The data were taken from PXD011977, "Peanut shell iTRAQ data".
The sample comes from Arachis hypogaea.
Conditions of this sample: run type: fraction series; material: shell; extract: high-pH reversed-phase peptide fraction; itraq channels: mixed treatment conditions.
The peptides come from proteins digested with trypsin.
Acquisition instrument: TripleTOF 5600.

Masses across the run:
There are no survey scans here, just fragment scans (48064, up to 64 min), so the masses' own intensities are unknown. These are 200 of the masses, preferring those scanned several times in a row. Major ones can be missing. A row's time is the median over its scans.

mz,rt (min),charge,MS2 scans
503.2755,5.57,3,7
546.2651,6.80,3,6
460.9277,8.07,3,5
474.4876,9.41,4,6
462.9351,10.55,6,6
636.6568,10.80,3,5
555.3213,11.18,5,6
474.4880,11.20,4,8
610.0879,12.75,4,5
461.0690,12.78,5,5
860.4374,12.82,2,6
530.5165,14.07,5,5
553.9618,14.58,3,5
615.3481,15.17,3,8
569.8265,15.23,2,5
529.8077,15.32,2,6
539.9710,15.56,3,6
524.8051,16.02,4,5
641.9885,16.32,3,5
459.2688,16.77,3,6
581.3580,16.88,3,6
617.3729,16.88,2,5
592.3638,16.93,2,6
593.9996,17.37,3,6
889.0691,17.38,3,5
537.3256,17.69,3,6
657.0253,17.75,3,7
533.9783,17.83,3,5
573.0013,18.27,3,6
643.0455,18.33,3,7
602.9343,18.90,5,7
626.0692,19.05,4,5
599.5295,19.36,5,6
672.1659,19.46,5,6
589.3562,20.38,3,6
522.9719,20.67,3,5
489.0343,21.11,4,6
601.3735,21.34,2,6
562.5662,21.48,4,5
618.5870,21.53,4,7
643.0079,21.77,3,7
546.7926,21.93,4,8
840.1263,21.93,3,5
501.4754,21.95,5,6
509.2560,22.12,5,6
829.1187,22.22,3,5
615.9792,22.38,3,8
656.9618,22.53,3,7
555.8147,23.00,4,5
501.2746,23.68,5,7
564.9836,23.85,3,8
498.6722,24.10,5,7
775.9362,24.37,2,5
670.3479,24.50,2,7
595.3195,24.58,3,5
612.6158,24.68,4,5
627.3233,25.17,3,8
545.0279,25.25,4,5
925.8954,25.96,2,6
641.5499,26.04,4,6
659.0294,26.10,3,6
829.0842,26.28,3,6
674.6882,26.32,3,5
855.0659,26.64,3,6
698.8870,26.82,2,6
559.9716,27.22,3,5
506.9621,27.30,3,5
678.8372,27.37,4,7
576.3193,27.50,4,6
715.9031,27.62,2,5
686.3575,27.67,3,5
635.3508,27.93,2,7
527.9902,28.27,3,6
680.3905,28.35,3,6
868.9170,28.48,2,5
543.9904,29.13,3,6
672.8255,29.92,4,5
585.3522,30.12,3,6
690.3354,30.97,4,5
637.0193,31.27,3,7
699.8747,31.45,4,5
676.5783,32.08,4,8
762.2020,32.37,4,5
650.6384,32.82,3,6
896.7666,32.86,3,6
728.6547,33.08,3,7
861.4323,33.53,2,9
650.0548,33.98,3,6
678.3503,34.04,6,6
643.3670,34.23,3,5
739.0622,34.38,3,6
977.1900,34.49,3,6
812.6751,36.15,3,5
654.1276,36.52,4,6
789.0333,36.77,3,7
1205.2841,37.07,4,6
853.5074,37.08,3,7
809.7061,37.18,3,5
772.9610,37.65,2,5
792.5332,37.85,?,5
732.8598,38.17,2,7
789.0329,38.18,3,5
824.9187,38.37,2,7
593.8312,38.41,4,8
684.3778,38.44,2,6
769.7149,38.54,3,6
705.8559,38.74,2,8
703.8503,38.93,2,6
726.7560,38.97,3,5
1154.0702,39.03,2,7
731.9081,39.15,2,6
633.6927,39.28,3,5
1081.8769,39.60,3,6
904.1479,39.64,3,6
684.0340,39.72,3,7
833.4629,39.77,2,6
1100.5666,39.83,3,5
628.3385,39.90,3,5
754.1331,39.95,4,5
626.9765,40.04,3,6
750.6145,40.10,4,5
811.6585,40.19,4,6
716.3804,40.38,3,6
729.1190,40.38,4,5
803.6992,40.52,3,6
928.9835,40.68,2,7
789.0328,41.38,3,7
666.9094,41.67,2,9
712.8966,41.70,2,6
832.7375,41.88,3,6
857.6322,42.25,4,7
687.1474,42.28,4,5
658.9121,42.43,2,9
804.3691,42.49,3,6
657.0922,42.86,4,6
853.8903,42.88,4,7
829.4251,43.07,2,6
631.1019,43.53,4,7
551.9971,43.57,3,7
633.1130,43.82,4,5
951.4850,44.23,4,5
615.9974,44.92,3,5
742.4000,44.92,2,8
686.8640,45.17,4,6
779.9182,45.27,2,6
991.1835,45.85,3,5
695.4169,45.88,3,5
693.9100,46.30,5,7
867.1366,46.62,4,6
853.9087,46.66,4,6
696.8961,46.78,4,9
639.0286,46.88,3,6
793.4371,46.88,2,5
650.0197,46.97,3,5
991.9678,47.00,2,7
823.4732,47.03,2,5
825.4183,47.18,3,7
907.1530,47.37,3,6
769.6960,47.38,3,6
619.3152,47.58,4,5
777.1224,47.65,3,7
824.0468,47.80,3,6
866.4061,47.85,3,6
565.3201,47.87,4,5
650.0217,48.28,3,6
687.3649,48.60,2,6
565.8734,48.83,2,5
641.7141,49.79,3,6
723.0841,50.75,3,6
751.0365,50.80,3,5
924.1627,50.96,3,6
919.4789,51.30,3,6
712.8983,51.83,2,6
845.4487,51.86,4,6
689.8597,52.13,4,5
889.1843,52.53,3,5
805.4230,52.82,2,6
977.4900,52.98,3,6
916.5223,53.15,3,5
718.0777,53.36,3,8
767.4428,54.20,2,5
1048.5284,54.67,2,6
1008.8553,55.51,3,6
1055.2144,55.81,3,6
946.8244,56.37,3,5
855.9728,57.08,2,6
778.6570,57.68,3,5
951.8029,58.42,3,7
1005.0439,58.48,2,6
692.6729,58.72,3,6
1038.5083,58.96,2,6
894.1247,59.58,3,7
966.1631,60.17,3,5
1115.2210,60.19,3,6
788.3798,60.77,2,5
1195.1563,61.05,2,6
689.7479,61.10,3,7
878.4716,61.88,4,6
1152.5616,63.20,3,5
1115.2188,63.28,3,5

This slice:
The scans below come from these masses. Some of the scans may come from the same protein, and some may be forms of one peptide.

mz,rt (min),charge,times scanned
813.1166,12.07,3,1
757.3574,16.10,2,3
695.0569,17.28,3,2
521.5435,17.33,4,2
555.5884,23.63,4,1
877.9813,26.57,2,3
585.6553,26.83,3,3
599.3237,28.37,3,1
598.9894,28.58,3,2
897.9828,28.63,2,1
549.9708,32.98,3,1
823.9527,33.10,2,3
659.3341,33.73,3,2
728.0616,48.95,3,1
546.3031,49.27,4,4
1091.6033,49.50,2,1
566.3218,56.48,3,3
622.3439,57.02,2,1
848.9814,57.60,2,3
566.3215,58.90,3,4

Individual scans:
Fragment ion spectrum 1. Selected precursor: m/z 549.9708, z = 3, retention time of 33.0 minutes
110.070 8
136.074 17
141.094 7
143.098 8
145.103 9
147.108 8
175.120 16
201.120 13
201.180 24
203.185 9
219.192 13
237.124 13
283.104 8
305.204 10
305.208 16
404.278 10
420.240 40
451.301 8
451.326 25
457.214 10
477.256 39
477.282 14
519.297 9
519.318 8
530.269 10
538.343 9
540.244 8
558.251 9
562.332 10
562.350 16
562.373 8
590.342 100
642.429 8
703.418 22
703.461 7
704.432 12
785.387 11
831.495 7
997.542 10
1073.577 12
Assignments: 420.24 = b1, 477.26 = b2, 590.34 = b3, 703.42 = b4, 831.50 = b5, 1073.58 = b8, 562.35 = a3, 305.21 = whole tag
Call: [iTRAQ8plex]-DGLLQGNASQNLI picked at isotope +1 (0.95)
Protein: Band 7 domain-containing protein (Ahy_B10g105435, A0A444X7Z1)

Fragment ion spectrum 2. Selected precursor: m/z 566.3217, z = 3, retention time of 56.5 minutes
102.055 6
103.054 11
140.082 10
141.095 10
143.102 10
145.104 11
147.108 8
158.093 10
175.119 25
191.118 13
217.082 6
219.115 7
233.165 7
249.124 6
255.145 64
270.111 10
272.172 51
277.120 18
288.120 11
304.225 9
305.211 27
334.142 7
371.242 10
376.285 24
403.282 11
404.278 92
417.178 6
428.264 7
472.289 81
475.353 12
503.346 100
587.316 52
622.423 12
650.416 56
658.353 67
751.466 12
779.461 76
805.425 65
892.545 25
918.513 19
Assignments: 175.12 = y1, 272.17 = y2, 371.24 = y3, 472.29 = y4, 587.32 = y5, 658.35 = y6, 805.43 = y7, 918.51 = y8, 404.28 = b1, 503.35 = b2, 650.42 = b3, 779.46 = b4, 892.55 = b5, 158.09 = y1-NH3, 255.15 = y2-NH3, 376.29 = a1, 475.35 = a2, 622.42 = a3, 751.47 = a4, 191.12 = FA-CO internal, 217.08 = DT internal, 219.12 = FA internal, 249.12 = FE-CO internal, 270.11 = ADT-H2O internal, 277.12 = FE internal, 288.12 = ADT internal, 334.14 = FAD internal, 102.06 = imm. E, 305.21 = whole tag
Call: [iTRAQ8plex]-VVFELFADTVPR (0.99)
Protein: Peptidyl-prolyl cis-trans isomerase (CYC, G9HPX8)

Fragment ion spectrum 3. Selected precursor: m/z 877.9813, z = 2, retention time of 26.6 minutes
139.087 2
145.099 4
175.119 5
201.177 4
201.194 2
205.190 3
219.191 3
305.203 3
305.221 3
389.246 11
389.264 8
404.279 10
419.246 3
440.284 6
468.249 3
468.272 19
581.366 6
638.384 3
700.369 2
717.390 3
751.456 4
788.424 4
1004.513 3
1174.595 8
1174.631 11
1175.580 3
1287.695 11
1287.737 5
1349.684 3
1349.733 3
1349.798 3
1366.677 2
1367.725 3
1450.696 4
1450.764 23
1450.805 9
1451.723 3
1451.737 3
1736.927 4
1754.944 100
Assignments: 175.12 = y1, 389.25 = y3, 717.39 = y6, 788.42 = y7, 1004.51 = y9, 1174.60 = y11, 1287.70 = y12, 468.27 = b1, 581.37 = b2, 638.38 = b3, 751.46 = b4, 700.37 = y6-NH3, 1349.68 = b10-NH3, 1450.76 = b11-NH3, 440.28 = a1
Call: [iTRAQ8plex]-YIGLSEANVDTIR (0.99)
Protein: NADP-dependent oxidoreductase domain-containing protein (Ahy_B09g100165, A0A444XW20)

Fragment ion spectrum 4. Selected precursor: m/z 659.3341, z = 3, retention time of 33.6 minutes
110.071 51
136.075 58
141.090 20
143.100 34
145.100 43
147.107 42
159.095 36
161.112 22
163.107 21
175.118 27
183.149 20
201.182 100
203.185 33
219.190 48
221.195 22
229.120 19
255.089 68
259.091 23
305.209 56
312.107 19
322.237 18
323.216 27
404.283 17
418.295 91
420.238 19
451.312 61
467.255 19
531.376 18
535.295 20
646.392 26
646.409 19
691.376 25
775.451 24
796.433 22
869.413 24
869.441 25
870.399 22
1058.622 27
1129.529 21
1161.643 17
Assignments: 175.12 = y1, 869.41 = y7, 1129.53 = y9, 418.30 = b1, 531.38 = b2, 646.41 = b3, 775.45 = b4, 136.08 = imm. Y
Call: [iTRAQ8plex]-IIDEAPYPSYAEFR picked at isotope +1 (0.90)
Protein: heme oxygenase (biliverdin-producing) (Ahy_A04g020992, A0A445DIZ5)

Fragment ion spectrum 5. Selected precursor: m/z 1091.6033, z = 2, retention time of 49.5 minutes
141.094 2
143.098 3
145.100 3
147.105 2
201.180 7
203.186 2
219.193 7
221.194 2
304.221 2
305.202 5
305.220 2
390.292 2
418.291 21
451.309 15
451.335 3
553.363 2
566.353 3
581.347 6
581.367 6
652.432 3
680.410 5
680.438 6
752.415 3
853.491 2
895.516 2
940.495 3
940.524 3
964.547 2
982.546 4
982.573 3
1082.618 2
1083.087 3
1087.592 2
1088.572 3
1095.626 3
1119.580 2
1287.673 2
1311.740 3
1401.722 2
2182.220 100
Assignments: 451.31 = y1, 566.35 = y2, 752.42 = y3, 940.50 = y5, 1087.59 = y6, 1287.67 = y8, 1401.72 = y9, 418.29 = b1, 581.37 = b2, 680.44 = b3, 895.52 = b5, 982.55 = b6, 1095.63 = b7, 964.55 = b6-H2O, 1311.74 = b9-H2O, 390.29 = a1, 553.36 = a2, 652.43 = a3, 1082.62 = parent-H2O++, 1083.09 = parent-NH3++
Call: [iTRAQ8plex]-LYVTNSLFSTWDK[iTRAQ8plex] (0.99)
Protein: Methanethiol oxidase (Ahy_B04g069106, A0A444ZBQ0)

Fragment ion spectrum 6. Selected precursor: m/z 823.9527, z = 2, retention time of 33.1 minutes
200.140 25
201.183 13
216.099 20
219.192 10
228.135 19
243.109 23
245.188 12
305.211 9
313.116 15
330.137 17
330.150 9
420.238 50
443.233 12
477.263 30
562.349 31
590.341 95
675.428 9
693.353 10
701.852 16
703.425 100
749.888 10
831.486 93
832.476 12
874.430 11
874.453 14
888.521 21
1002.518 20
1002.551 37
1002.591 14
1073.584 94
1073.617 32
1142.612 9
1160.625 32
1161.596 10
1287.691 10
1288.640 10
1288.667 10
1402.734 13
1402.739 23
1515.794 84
Assignments: 245.19 = y2, 420.24 = b1, 477.26 = b2, 590.34 = b3, 703.43 = b4, 831.49 = b5, 888.52 = b6, 1002.55 = b7, 1073.58 = b8, 1160.63 = b9, 1288.67 = b10, 1402.73 = b11, 1515.79 = b12, 1142.61 = b9-H2O, 562.35 = a3, 200.14 = NL-CO internal, 216.10 = SQ internal, 228.14 = NL internal, 243.11 = QN internal, 330.14 = SQN internal, 305.21 = whole tag
Call: [iTRAQ8plex]-DGLLQGNASQNLI (0.99)
Protein: Band 7 domain-containing protein (Ahy_B10g105435, A0A444X7Z1)

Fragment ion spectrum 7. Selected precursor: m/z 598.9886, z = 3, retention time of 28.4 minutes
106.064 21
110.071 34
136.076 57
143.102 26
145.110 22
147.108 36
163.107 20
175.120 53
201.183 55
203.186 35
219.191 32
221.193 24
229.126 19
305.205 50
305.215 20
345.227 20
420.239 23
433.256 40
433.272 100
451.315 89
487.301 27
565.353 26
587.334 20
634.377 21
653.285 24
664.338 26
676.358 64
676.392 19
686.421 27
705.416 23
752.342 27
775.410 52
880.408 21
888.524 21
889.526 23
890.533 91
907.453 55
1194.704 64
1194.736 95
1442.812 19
Assignments: 175.12 = y1, 487.30 = y5, 634.38 = y6, 705.42 = y7, 907.45 = y9, 433.27 = b1, 676.36 = b3, 775.41 = b4, 888.52 = b5, 229.13 = y2-NH3, 305.22 = whole tag, 889.53 = b5 isotope
Call: [iTRAQ8plex]-QNEVISDAFVAAAR (0.99)
Protein: Uncharacterized protein (Ahy_A05g023351, A0A445D394)

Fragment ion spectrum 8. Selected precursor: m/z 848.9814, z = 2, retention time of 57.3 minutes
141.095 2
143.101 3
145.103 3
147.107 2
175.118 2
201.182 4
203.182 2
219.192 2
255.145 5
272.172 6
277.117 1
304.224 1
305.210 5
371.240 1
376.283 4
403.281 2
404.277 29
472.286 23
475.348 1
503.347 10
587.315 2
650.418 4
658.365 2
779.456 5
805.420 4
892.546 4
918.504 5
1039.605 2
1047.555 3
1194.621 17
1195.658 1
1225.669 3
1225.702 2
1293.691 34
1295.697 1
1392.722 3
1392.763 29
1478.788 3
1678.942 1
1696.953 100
Same neutral mass as scan 2, at another charge. Shared peaks include that scan's y1, y2, y3, y4, y5, y6, y7 and y8.
Assignments: 175.12 = y1, 272.17 = y2, 371.24 = y3, 472.29 = y4, 587.32 = y5, 658.37 = y6, 805.42 = y7, 918.50 = y8, 1047.56 = y9, 1194.62 = y10, 1293.69 = y11, 404.28 = b1, 503.35 = b2, 650.42 = b3, 779.46 = b4, 892.55 = b5, 1039.61 = b6, 1225.67 = b8, 255.15 = y2-NH3, 376.28 = a1, 475.35 = a2, 1696.95 = parent, 277.12 = FE internal
Call: [iTRAQ8plex]-VVFELFADTVPR (0.99)
Protein: Peptidyl-prolyl cis-trans isomerase (CYC, G9HPX8)

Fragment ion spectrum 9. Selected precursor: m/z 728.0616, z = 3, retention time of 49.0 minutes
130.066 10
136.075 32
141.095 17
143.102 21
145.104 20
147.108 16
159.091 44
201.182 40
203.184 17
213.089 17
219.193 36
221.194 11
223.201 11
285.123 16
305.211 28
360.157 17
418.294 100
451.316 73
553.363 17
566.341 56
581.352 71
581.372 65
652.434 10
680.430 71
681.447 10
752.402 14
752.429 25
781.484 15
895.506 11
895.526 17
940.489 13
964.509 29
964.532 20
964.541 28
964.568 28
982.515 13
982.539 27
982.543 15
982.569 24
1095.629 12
Same neutral mass as scan 5, at another charge. Shared peaks include scan 5's b3, b5, b6, b7, y1, y2, y3 and y5.
Assignments: 451.32 = y1, 566.34 = y2, 752.43 = y3, 940.49 = y5, 418.29 = b1, 581.35 = b2, 680.43 = b3, 781.48 = b4, 895.53 = b5, 982.54 = b6, 1095.63 = b7, 964.54 = b6-H2O, 553.36 = a2, 652.43 = a3, 136.08 = imm. Y, 159.09 = imm. W, 305.21 = whole tag
Call: [iTRAQ8plex]-LYVTNSLFSTWDK[iTRAQ8plex] (0.90)
Protein: Methanethiol oxidase (Ahy_B04g069106, A0A444ZBQ0)

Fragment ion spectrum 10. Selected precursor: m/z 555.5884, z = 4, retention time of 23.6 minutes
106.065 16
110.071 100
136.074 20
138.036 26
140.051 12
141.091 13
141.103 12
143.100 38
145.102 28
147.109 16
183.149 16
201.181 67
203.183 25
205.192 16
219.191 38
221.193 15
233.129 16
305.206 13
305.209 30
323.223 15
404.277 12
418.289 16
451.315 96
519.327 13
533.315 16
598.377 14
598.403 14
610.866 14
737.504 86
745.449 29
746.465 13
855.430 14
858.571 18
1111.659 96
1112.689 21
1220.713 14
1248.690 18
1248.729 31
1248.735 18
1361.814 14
Assignments: 451.32 = y1, 598.38 = y2, 745.45 = y3, 737.50 = b1, 1111.66 = b4, 1248.73 = b5, 1361.81 = b6, 110.07 = imm. H, 136.07 = imm. Y, 305.21 = whole tag
Call: [iTRAQ8plex]-K[iTRAQ8plex]PYNHLLFFK[iTRAQ8plex] (0.99)
Protein: Aldose 1-epimerase (Ahy_B10g105459, A0A444X861)

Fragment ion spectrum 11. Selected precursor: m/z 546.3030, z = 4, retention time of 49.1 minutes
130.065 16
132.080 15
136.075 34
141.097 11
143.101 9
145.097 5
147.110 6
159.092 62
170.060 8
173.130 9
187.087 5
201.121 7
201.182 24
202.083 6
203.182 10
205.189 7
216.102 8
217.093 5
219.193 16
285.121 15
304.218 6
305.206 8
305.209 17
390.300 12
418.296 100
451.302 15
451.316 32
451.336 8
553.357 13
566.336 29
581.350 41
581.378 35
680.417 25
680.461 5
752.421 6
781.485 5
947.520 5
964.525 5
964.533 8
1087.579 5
Same neutral mass as scan 5, in a different charge state and at about the same time. Recurring here: scan 5's b1, y1, y3 and y6.
Assignments: 451.32 = y1, 566.34 = y2, 752.42 = y3, 1087.58 = y6, 418.30 = b1, 581.35 = b2, 680.42 = b3, 781.49 = b4, 964.53 = b6-H2O, 390.30 = a1, 553.36 = a2, 201.12 = VT internal, 202.08 = NS internal, 136.08 = imm. Y, 159.09 = imm. W, 305.21 = whole tag
Call: [iTRAQ8plex]-LYVTNSLFSTWDK[iTRAQ8plex] (0.99)
Protein: Methanethiol oxidase (Ahy_B04g069106, A0A444ZBQ0)

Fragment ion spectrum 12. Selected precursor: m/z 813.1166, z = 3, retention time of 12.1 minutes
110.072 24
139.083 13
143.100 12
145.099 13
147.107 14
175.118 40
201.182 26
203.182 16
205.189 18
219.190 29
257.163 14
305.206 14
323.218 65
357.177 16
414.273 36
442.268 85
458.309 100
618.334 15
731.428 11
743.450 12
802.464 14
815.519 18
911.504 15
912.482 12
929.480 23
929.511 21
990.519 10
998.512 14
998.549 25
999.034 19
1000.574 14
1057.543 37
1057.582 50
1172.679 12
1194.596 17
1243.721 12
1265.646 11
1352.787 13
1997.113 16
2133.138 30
Assignments: 175.12 = y1, 1172.68 = b8, 1243.72 = b9, 1000.57 = y16-H2O++
Call: [iTRAQ8plex]-DEVLLNALAEEASK[iTRAQ8plex]GNR (0.50); or [iTRAQ8plex]-MSGVWVLSAVWLVASRSER (0.05)
More than one sequence is compatible with the scan.
Protein: Myb/SANT-like domain-containing protein (Ahy_A07g031173, A0A445C324), if the peptide is right

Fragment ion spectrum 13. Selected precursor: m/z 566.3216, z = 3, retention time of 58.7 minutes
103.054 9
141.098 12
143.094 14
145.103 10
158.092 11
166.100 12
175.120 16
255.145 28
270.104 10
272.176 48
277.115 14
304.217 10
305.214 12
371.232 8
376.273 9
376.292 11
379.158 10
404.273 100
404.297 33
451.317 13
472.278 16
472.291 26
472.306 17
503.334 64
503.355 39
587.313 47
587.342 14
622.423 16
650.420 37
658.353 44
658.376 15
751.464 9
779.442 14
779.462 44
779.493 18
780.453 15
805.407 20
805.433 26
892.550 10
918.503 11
The same precursor as scan 2, but 2 min later. The peaks in common include scan 2's b5, y1, y2, y4, y5, y6, y7 and y8.
Assignments: 175.12 = y1, 272.18 = y2, 472.29 = y4, 587.31 = y5, 658.35 = y6, 805.43 = y7, 918.50 = y8, 503.36 = b2, 650.42 = b3, 779.46 = b4, 892.55 = b5, 158.09 = y1-NH3, 255.15 = y2-NH3, 376.29 = a1, 622.42 = a3, 751.46 = a4, 305.21 = whole tag
Call: [iTRAQ8plex]-VVFELFADTVPR (0.99)
Protein: Peptidyl-prolyl cis-trans isomerase (CYC, G9HPX8)

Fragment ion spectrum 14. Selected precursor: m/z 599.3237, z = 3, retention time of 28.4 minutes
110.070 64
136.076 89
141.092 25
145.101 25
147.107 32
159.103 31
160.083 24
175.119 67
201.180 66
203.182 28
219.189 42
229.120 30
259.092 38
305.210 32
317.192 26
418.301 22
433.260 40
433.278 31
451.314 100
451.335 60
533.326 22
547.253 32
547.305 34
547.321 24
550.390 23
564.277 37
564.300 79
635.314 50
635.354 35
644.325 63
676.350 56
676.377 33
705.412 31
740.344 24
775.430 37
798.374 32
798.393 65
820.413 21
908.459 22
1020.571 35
Assignments: 175.12 = y1, 317.19 = y3, 159.10 = y3++, 705.41 = y7, 1020.57 = y10, 433.28 = b1, 547.32 = b2, 676.35 = b3, 775.43 = b4
Call: [iTRAQ8plex]-QNEVISDAFVAAAR picked at isotope +1 (0.99)
Protein: Uncharacterized protein (Ahy_A05g023351, A0A445D394)

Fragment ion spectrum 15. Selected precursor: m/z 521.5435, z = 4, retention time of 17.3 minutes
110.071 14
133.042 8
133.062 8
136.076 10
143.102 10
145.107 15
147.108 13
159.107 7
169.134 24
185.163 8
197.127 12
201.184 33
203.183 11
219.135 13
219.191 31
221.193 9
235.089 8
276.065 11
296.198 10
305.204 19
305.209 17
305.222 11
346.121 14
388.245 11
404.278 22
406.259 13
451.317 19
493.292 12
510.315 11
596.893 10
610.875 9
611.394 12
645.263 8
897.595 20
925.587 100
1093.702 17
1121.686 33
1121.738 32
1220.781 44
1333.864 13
Assignments: 219.14 = y2, 406.26 = b1, 493.29 = b2, 925.59 = b3, 1220.78 = b6, 1333.86 = b7, 897.60 = a3, 296.20 = PVV internal, 133.04 = imm. C(cam)
Call: [iTRAQ8plex]-TSK[iTRAQ8plex]PVVIADC[Carbamidomethyl]GQLS (0.90)
Protein: Peptidyl-prolyl cis-trans isomerase (CYC, G9HPX8)

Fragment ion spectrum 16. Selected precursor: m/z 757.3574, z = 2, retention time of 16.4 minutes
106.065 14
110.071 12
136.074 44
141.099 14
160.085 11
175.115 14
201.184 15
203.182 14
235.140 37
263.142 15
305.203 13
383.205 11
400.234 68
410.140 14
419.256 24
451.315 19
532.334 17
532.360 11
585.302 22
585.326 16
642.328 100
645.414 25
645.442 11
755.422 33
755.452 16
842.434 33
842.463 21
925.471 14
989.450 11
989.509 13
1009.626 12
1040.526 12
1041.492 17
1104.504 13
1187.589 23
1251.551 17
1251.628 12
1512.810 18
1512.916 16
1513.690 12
Assignments: 175.12 = y1, 400.23 = y4, 585.30 = y6, 642.33 = y7, 755.42 = y8, 842.43 = y9, 1104.50 = y11, 1251.55 = y12, 263.14 = b2, 383.21 = y4-NH3, 235.14 = a2, 136.07 = imm. Y
Call: VYFDM[Oxidation]SIGGQPAGR (0.99)
Protein: Peptidyl-prolyl cis-trans isomerase (CYC, G9HPX8)

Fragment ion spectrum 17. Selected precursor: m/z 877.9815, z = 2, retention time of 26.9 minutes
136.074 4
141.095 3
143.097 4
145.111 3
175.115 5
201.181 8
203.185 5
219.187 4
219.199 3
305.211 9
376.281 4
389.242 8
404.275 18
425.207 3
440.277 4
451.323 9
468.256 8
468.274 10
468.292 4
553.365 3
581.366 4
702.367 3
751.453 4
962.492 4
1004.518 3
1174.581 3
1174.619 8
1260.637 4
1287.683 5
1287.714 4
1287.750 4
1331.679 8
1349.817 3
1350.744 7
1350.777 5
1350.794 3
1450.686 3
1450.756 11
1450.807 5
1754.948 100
The same precursor as scan 3 and at about the same time. The peaks in common include scan 3's b1, b2, b4, y9, y11 and y12.
Assignments: 1004.52 = y9, 1174.62 = y11, 1287.68 = y12, 468.27 = b1, 581.37 = b2, 751.45 = b4, 1450.76 = b11-NH3, 440.28 = a1, 553.37 = a2, 136.07 = imm. Y, 305.21 = whole tag
Call: [iTRAQ8plex]-YIGLSEANVDTIR (0.90)
Protein: NADP-dependent oxidoreductase domain-containing protein (Ahy_B09g100165, A0A444XW20)

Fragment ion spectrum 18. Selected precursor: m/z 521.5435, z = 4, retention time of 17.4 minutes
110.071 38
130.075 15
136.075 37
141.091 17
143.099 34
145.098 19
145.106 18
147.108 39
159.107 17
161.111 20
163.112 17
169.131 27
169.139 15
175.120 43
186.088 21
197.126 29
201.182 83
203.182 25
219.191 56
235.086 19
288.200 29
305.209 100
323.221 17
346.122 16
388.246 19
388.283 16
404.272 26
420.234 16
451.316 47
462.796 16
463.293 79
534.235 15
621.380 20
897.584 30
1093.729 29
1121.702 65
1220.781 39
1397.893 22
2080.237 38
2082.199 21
Assignments: 420.23 = y13++++, 463.29 = b3++, 1121.70 = b5, 1220.78 = b6, 897.58 = a3
Call: [iTRAQ8plex]-TSK[iTRAQ8plex]PVVIADC[Carbamidomethyl]GQLS (0.60)
Protein: Peptidyl-prolyl cis-trans isomerase (CYC, G9HPX8), if the peptide is right

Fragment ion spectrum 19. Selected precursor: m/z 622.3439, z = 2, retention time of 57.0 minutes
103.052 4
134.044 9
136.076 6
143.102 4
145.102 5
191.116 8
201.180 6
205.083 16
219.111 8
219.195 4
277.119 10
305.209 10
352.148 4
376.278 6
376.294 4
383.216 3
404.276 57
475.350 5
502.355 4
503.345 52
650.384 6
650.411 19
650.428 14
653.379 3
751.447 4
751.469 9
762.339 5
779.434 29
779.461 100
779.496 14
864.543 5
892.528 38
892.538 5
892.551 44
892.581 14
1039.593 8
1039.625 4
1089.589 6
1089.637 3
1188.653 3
Relative to scan 13, this peptide measures about 453.27 Da lighter. The peaks in common include that scan's b2, b3, b4 and b5. Shifted by that mass: that scan's y5 to 134.04 (y1 here), y6 to 205.08 (y2 here).
Assignments: 134.04 = y1, 205.08 = y2, 352.15 = y3, 404.28 = b1, 503.35 = b2, 650.41 = b3, 779.46 = b4, 892.55 = b5, 1039.63 = b6, 376.28 = a1, 475.35 = a2, 864.54 = a5, 191.12 = FA-CO internal, 219.11 = FA internal, 305.21 = whole tag
Call: [iTRAQ8plex]-VVFELFAD (0.99)
Protein: Peptidyl-prolyl cis-trans isomerase (CYC, G9HPX8)

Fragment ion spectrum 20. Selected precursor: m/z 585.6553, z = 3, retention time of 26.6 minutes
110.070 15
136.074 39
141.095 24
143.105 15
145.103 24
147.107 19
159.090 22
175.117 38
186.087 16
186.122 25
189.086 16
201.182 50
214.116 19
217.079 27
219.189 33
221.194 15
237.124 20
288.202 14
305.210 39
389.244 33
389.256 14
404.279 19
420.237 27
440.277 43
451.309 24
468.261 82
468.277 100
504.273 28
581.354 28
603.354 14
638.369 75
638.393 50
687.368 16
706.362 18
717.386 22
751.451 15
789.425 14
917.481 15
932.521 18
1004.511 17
Same neutral mass as scan 3, at another charge and at about the same time. Shared peaks include that scan's b1, b2, b3, b4, y1, y3, y6 and y9.
Assignments: 175.12 = y1, 288.20 = y2, 389.26 = y3, 504.27 = y4, 603.35 = y5, 717.39 = y6, 917.48 = y8, 1004.51 = y9, 468.28 = b1, 581.35 = b2, 638.39 = b3, 751.45 = b4, 186.12 = y3-H2O++, 440.28 = a1, 186.09 = AN internal, 214.12 = NV internal, 136.07 = imm. Y
Call: [iTRAQ8plex]-YIGLSEANVDTIR (0.99)
Protein: NADP-dependent oxidoreductase domain-containing protein (Ahy_B09g100165, A0A444XW20)

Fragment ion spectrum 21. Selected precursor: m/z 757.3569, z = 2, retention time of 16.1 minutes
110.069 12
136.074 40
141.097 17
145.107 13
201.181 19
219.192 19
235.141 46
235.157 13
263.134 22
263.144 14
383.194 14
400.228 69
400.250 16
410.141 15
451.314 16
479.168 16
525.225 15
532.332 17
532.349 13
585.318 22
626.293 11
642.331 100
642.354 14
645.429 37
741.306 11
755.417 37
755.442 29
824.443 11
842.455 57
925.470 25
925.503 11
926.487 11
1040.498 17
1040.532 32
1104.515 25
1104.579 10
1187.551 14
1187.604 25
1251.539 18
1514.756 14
Same precursor as scan 16 and at about the same time. Recurring here: scan 16's b2, y4, y7, y8 and y11.
Assignments: 400.23 = y4, 585.32 = y6, 642.33 = y7, 755.42 = y8, 842.46 = y9, 1104.52 = y11, 626.29 = y12++, 263.14 = b2, 525.23 = b4, 824.44 = y9-H2O, 235.14 = a2, 410.14 = FDM[Oxidation] internal, 136.07 = imm. Y
Call: VYFDM[Oxidation]SIGGQPAGR (0.99)
Protein: Peptidyl-prolyl cis-trans isomerase (CYC, G9HPX8)

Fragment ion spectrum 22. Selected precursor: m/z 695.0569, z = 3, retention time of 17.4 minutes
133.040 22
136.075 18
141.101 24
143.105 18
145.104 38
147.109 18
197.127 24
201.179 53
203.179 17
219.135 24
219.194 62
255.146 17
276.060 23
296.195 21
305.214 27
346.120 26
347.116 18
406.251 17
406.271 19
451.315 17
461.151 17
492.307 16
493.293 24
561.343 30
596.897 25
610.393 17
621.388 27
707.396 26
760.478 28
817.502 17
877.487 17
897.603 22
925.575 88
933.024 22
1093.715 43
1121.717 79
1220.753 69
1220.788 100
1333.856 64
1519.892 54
The same neutral mass as scan 15, in a different charge state and at about the same time. The peaks in common include scan 15's b2, b3, b6, b7 and y2.
Assignments: 219.14 = y2, 493.29 = b2, 925.58 = b3, 1121.72 = b5, 1220.79 = b6, 1333.86 = b7, 760.48 = b9++, 933.02 = b12++, 897.60 = a3, 1093.72 = a5, 296.20 = PVV internal, 346.12 = C[Carbamidomethyl]GQ internal, 305.21 = whole tag
Call: [iTRAQ8plex]-TSK[iTRAQ8plex]PVVIADC[Carbamidomethyl]GQLS (0.99)
Protein: Peptidyl-prolyl cis-trans isomerase (CYC, G9HPX8)

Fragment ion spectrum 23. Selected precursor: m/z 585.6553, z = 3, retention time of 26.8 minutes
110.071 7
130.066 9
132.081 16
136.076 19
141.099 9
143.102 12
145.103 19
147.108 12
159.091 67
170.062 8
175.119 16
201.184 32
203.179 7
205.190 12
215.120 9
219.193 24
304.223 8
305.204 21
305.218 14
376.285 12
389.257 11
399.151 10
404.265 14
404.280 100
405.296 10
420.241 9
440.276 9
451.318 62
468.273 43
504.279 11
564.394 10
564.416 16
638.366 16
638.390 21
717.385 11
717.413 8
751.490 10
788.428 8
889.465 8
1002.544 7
The same precursor as scan 20 and at about the same time. Shared peaks include scan 20's b1, b3, y1, y3, y4 and y6.
Assignments: 175.12 = y1, 389.26 = y3, 504.28 = y4, 717.39 = y6, 788.43 = y7, 468.27 = b1, 638.39 = b3, 440.28 = a1, 136.08 = imm. Y
Call: [iTRAQ8plex]-YIGLSEANVDTIR (0.99)
Protein: NADP-dependent oxidoreductase domain-containing protein (Ahy_B09g100165, A0A444XW20)

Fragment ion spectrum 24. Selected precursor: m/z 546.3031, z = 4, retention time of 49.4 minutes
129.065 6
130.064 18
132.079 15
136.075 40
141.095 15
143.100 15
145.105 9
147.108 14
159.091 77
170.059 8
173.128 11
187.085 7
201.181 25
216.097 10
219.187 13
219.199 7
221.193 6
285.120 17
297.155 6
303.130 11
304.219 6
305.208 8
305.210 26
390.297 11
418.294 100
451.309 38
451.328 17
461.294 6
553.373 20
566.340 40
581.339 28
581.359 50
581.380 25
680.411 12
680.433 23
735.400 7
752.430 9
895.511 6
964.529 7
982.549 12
The same precursor as scan 11 and at about the same time. Recurring here: that scan's b1, b2, b3, y2 and y3.
Assignments: 566.34 = y2, 752.43 = y3, 418.29 = b1, 581.36 = b2, 680.43 = b3, 895.51 = b5, 982.55 = b6, 735.40 = y3-NH3, 964.53 = b6-H2O, 390.30 = a1, 553.37 = a2, 216.10 = TN internal, 285.12 = TNS-H2O internal, 303.13 = TNS internal, 136.08 = imm. Y, 159.09 = imm. W, 305.21 = whole tag
Call: [iTRAQ8plex]-LYVTNSLFSTWDK[iTRAQ8plex] (0.99)
Protein: Methanethiol oxidase (Ahy_B04g069106, A0A444ZBQ0)

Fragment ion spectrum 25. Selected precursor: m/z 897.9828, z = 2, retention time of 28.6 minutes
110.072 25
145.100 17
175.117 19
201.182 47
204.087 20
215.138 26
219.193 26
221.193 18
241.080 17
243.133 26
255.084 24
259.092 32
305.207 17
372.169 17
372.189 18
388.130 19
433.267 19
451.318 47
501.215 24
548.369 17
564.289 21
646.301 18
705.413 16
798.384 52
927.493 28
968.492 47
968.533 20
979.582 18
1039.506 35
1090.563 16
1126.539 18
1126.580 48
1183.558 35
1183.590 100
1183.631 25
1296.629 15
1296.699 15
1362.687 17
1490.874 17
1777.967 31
Same neutral mass as scan 7, in a different charge state and at about the same time. Shared peaks include that scan's b1, y1 and y7.
Assignments: 175.12 = y1, 705.41 = y7, 1362.69 = y13, 433.27 = b1, 1090.56 = b7, 305.21 = whole tag
Call: [iTRAQ8plex]-QNEVISDAFVAAAR (0.60); or [iTRAQ8plex]-QNSIGC[Carbamidomethyl]RVTRSGR (0.10)
More than one sequence is compatible with the scan.
Protein: Uncharacterized protein (Ahy_A05g023351, A0A445D394), if the peptide is right

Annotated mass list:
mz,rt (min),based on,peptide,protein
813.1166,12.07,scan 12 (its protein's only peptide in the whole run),[iTRAQ8plex]-DEVLLNALAEEASK[iTRAQ8plex]GNR (only a guess),"Myb/SANT-like domain-containing protein (A0A445C324), if the peptide is right (rests on one peptide)"
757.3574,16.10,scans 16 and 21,VYFDM[Oxidation]SIGGQPAGR,CYC
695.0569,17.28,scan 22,[iTRAQ8plex]-TSK[iTRAQ8plex]PVVIADC[Carbamidomethyl]GQLS,CYC
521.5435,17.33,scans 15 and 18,[iTRAQ8plex]-TSK[iTRAQ8plex]PVVIADC[Carbamidomethyl]GQLS,CYC
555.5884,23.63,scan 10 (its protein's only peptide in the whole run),[iTRAQ8plex]-K[iTRAQ8plex]PYNHLLFFK[iTRAQ8plex],Aldose 1-epimerase (A0A444X861) (rests on one peptide)
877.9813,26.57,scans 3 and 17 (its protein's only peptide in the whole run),[iTRAQ8plex]-YIGLSEANVDTIR,NADP-dependent oxidoreductase domain-containing protein (A0A444XW20) (rests on one peptide)
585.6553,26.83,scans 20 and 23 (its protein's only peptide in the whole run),[iTRAQ8plex]-YIGLSEANVDTIR,NADP-dependent oxidoreductase domain-containing protein (A0A444XW20) (rests on one peptide)
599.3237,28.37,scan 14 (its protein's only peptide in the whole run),[iTRAQ8plex]-QNEVISDAFVAAAR picked at isotope +1,Uncharacterized protein (A0A445D394) (rests on one peptide)
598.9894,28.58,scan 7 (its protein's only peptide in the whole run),[iTRAQ8plex]-QNEVISDAFVAAAR,Uncharacterized protein (A0A445D394) (rests on one peptide)
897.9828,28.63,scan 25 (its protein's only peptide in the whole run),[iTRAQ8plex]-QNEVISDAFVAAAR (uncertain),"Uncharacterized protein (A0A445D394), if the peptide is right (rests on one peptide)"
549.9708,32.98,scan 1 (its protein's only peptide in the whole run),[iTRAQ8plex]-DGLLQGNASQNLI picked at isotope +1,Band 7 domain-containing protein (A0A444X7Z1) (rests on one peptide)
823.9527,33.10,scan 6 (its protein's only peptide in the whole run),[iTRAQ8plex]-DGLLQGNASQNLI,Band 7 domain-containing protein (A0A444X7Z1) (rests on one peptide)
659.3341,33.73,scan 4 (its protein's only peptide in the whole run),[iTRAQ8plex]-IIDEAPYPSYAEFR picked at isotope +1,heme oxygenase (biliverdin-producing) (A0A445DIZ5) (rests on one peptide)
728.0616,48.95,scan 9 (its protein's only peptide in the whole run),[iTRAQ8plex]-LYVTNSLFSTWDK[iTRAQ8plex],Methanethiol oxidase (A0A444ZBQ0) (rests on one peptide)
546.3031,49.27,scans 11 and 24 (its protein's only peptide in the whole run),[iTRAQ8plex]-LYVTNSLFSTWDK[iTRAQ8plex],Methanethiol oxidase (A0A444ZBQ0) (rests on one peptide)
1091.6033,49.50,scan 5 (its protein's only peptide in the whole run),[iTRAQ8plex]-LYVTNSLFSTWDK[iTRAQ8plex],Methanethiol oxidase (A0A444ZBQ0) (rests on one peptide)
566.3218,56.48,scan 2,[iTRAQ8plex]-VVFELFADTVPR,CYC
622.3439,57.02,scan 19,[iTRAQ8plex]-VVFELFAD,CYC
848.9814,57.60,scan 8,[iTRAQ8plex]-VVFELFADTVPR,CYC
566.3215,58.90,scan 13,[iTRAQ8plex]-VVFELFADTVPR,CYC

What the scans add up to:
- Scans 2, 8, 13, 15, 16, 19, 21 and 22: 4 peptides of Peptidyl-prolyl cis-trans isomerase (CYC, G9HPX8). These scans cover residues 6-31 and 159-172 of its 172 residues. Scan 18 may belong here too.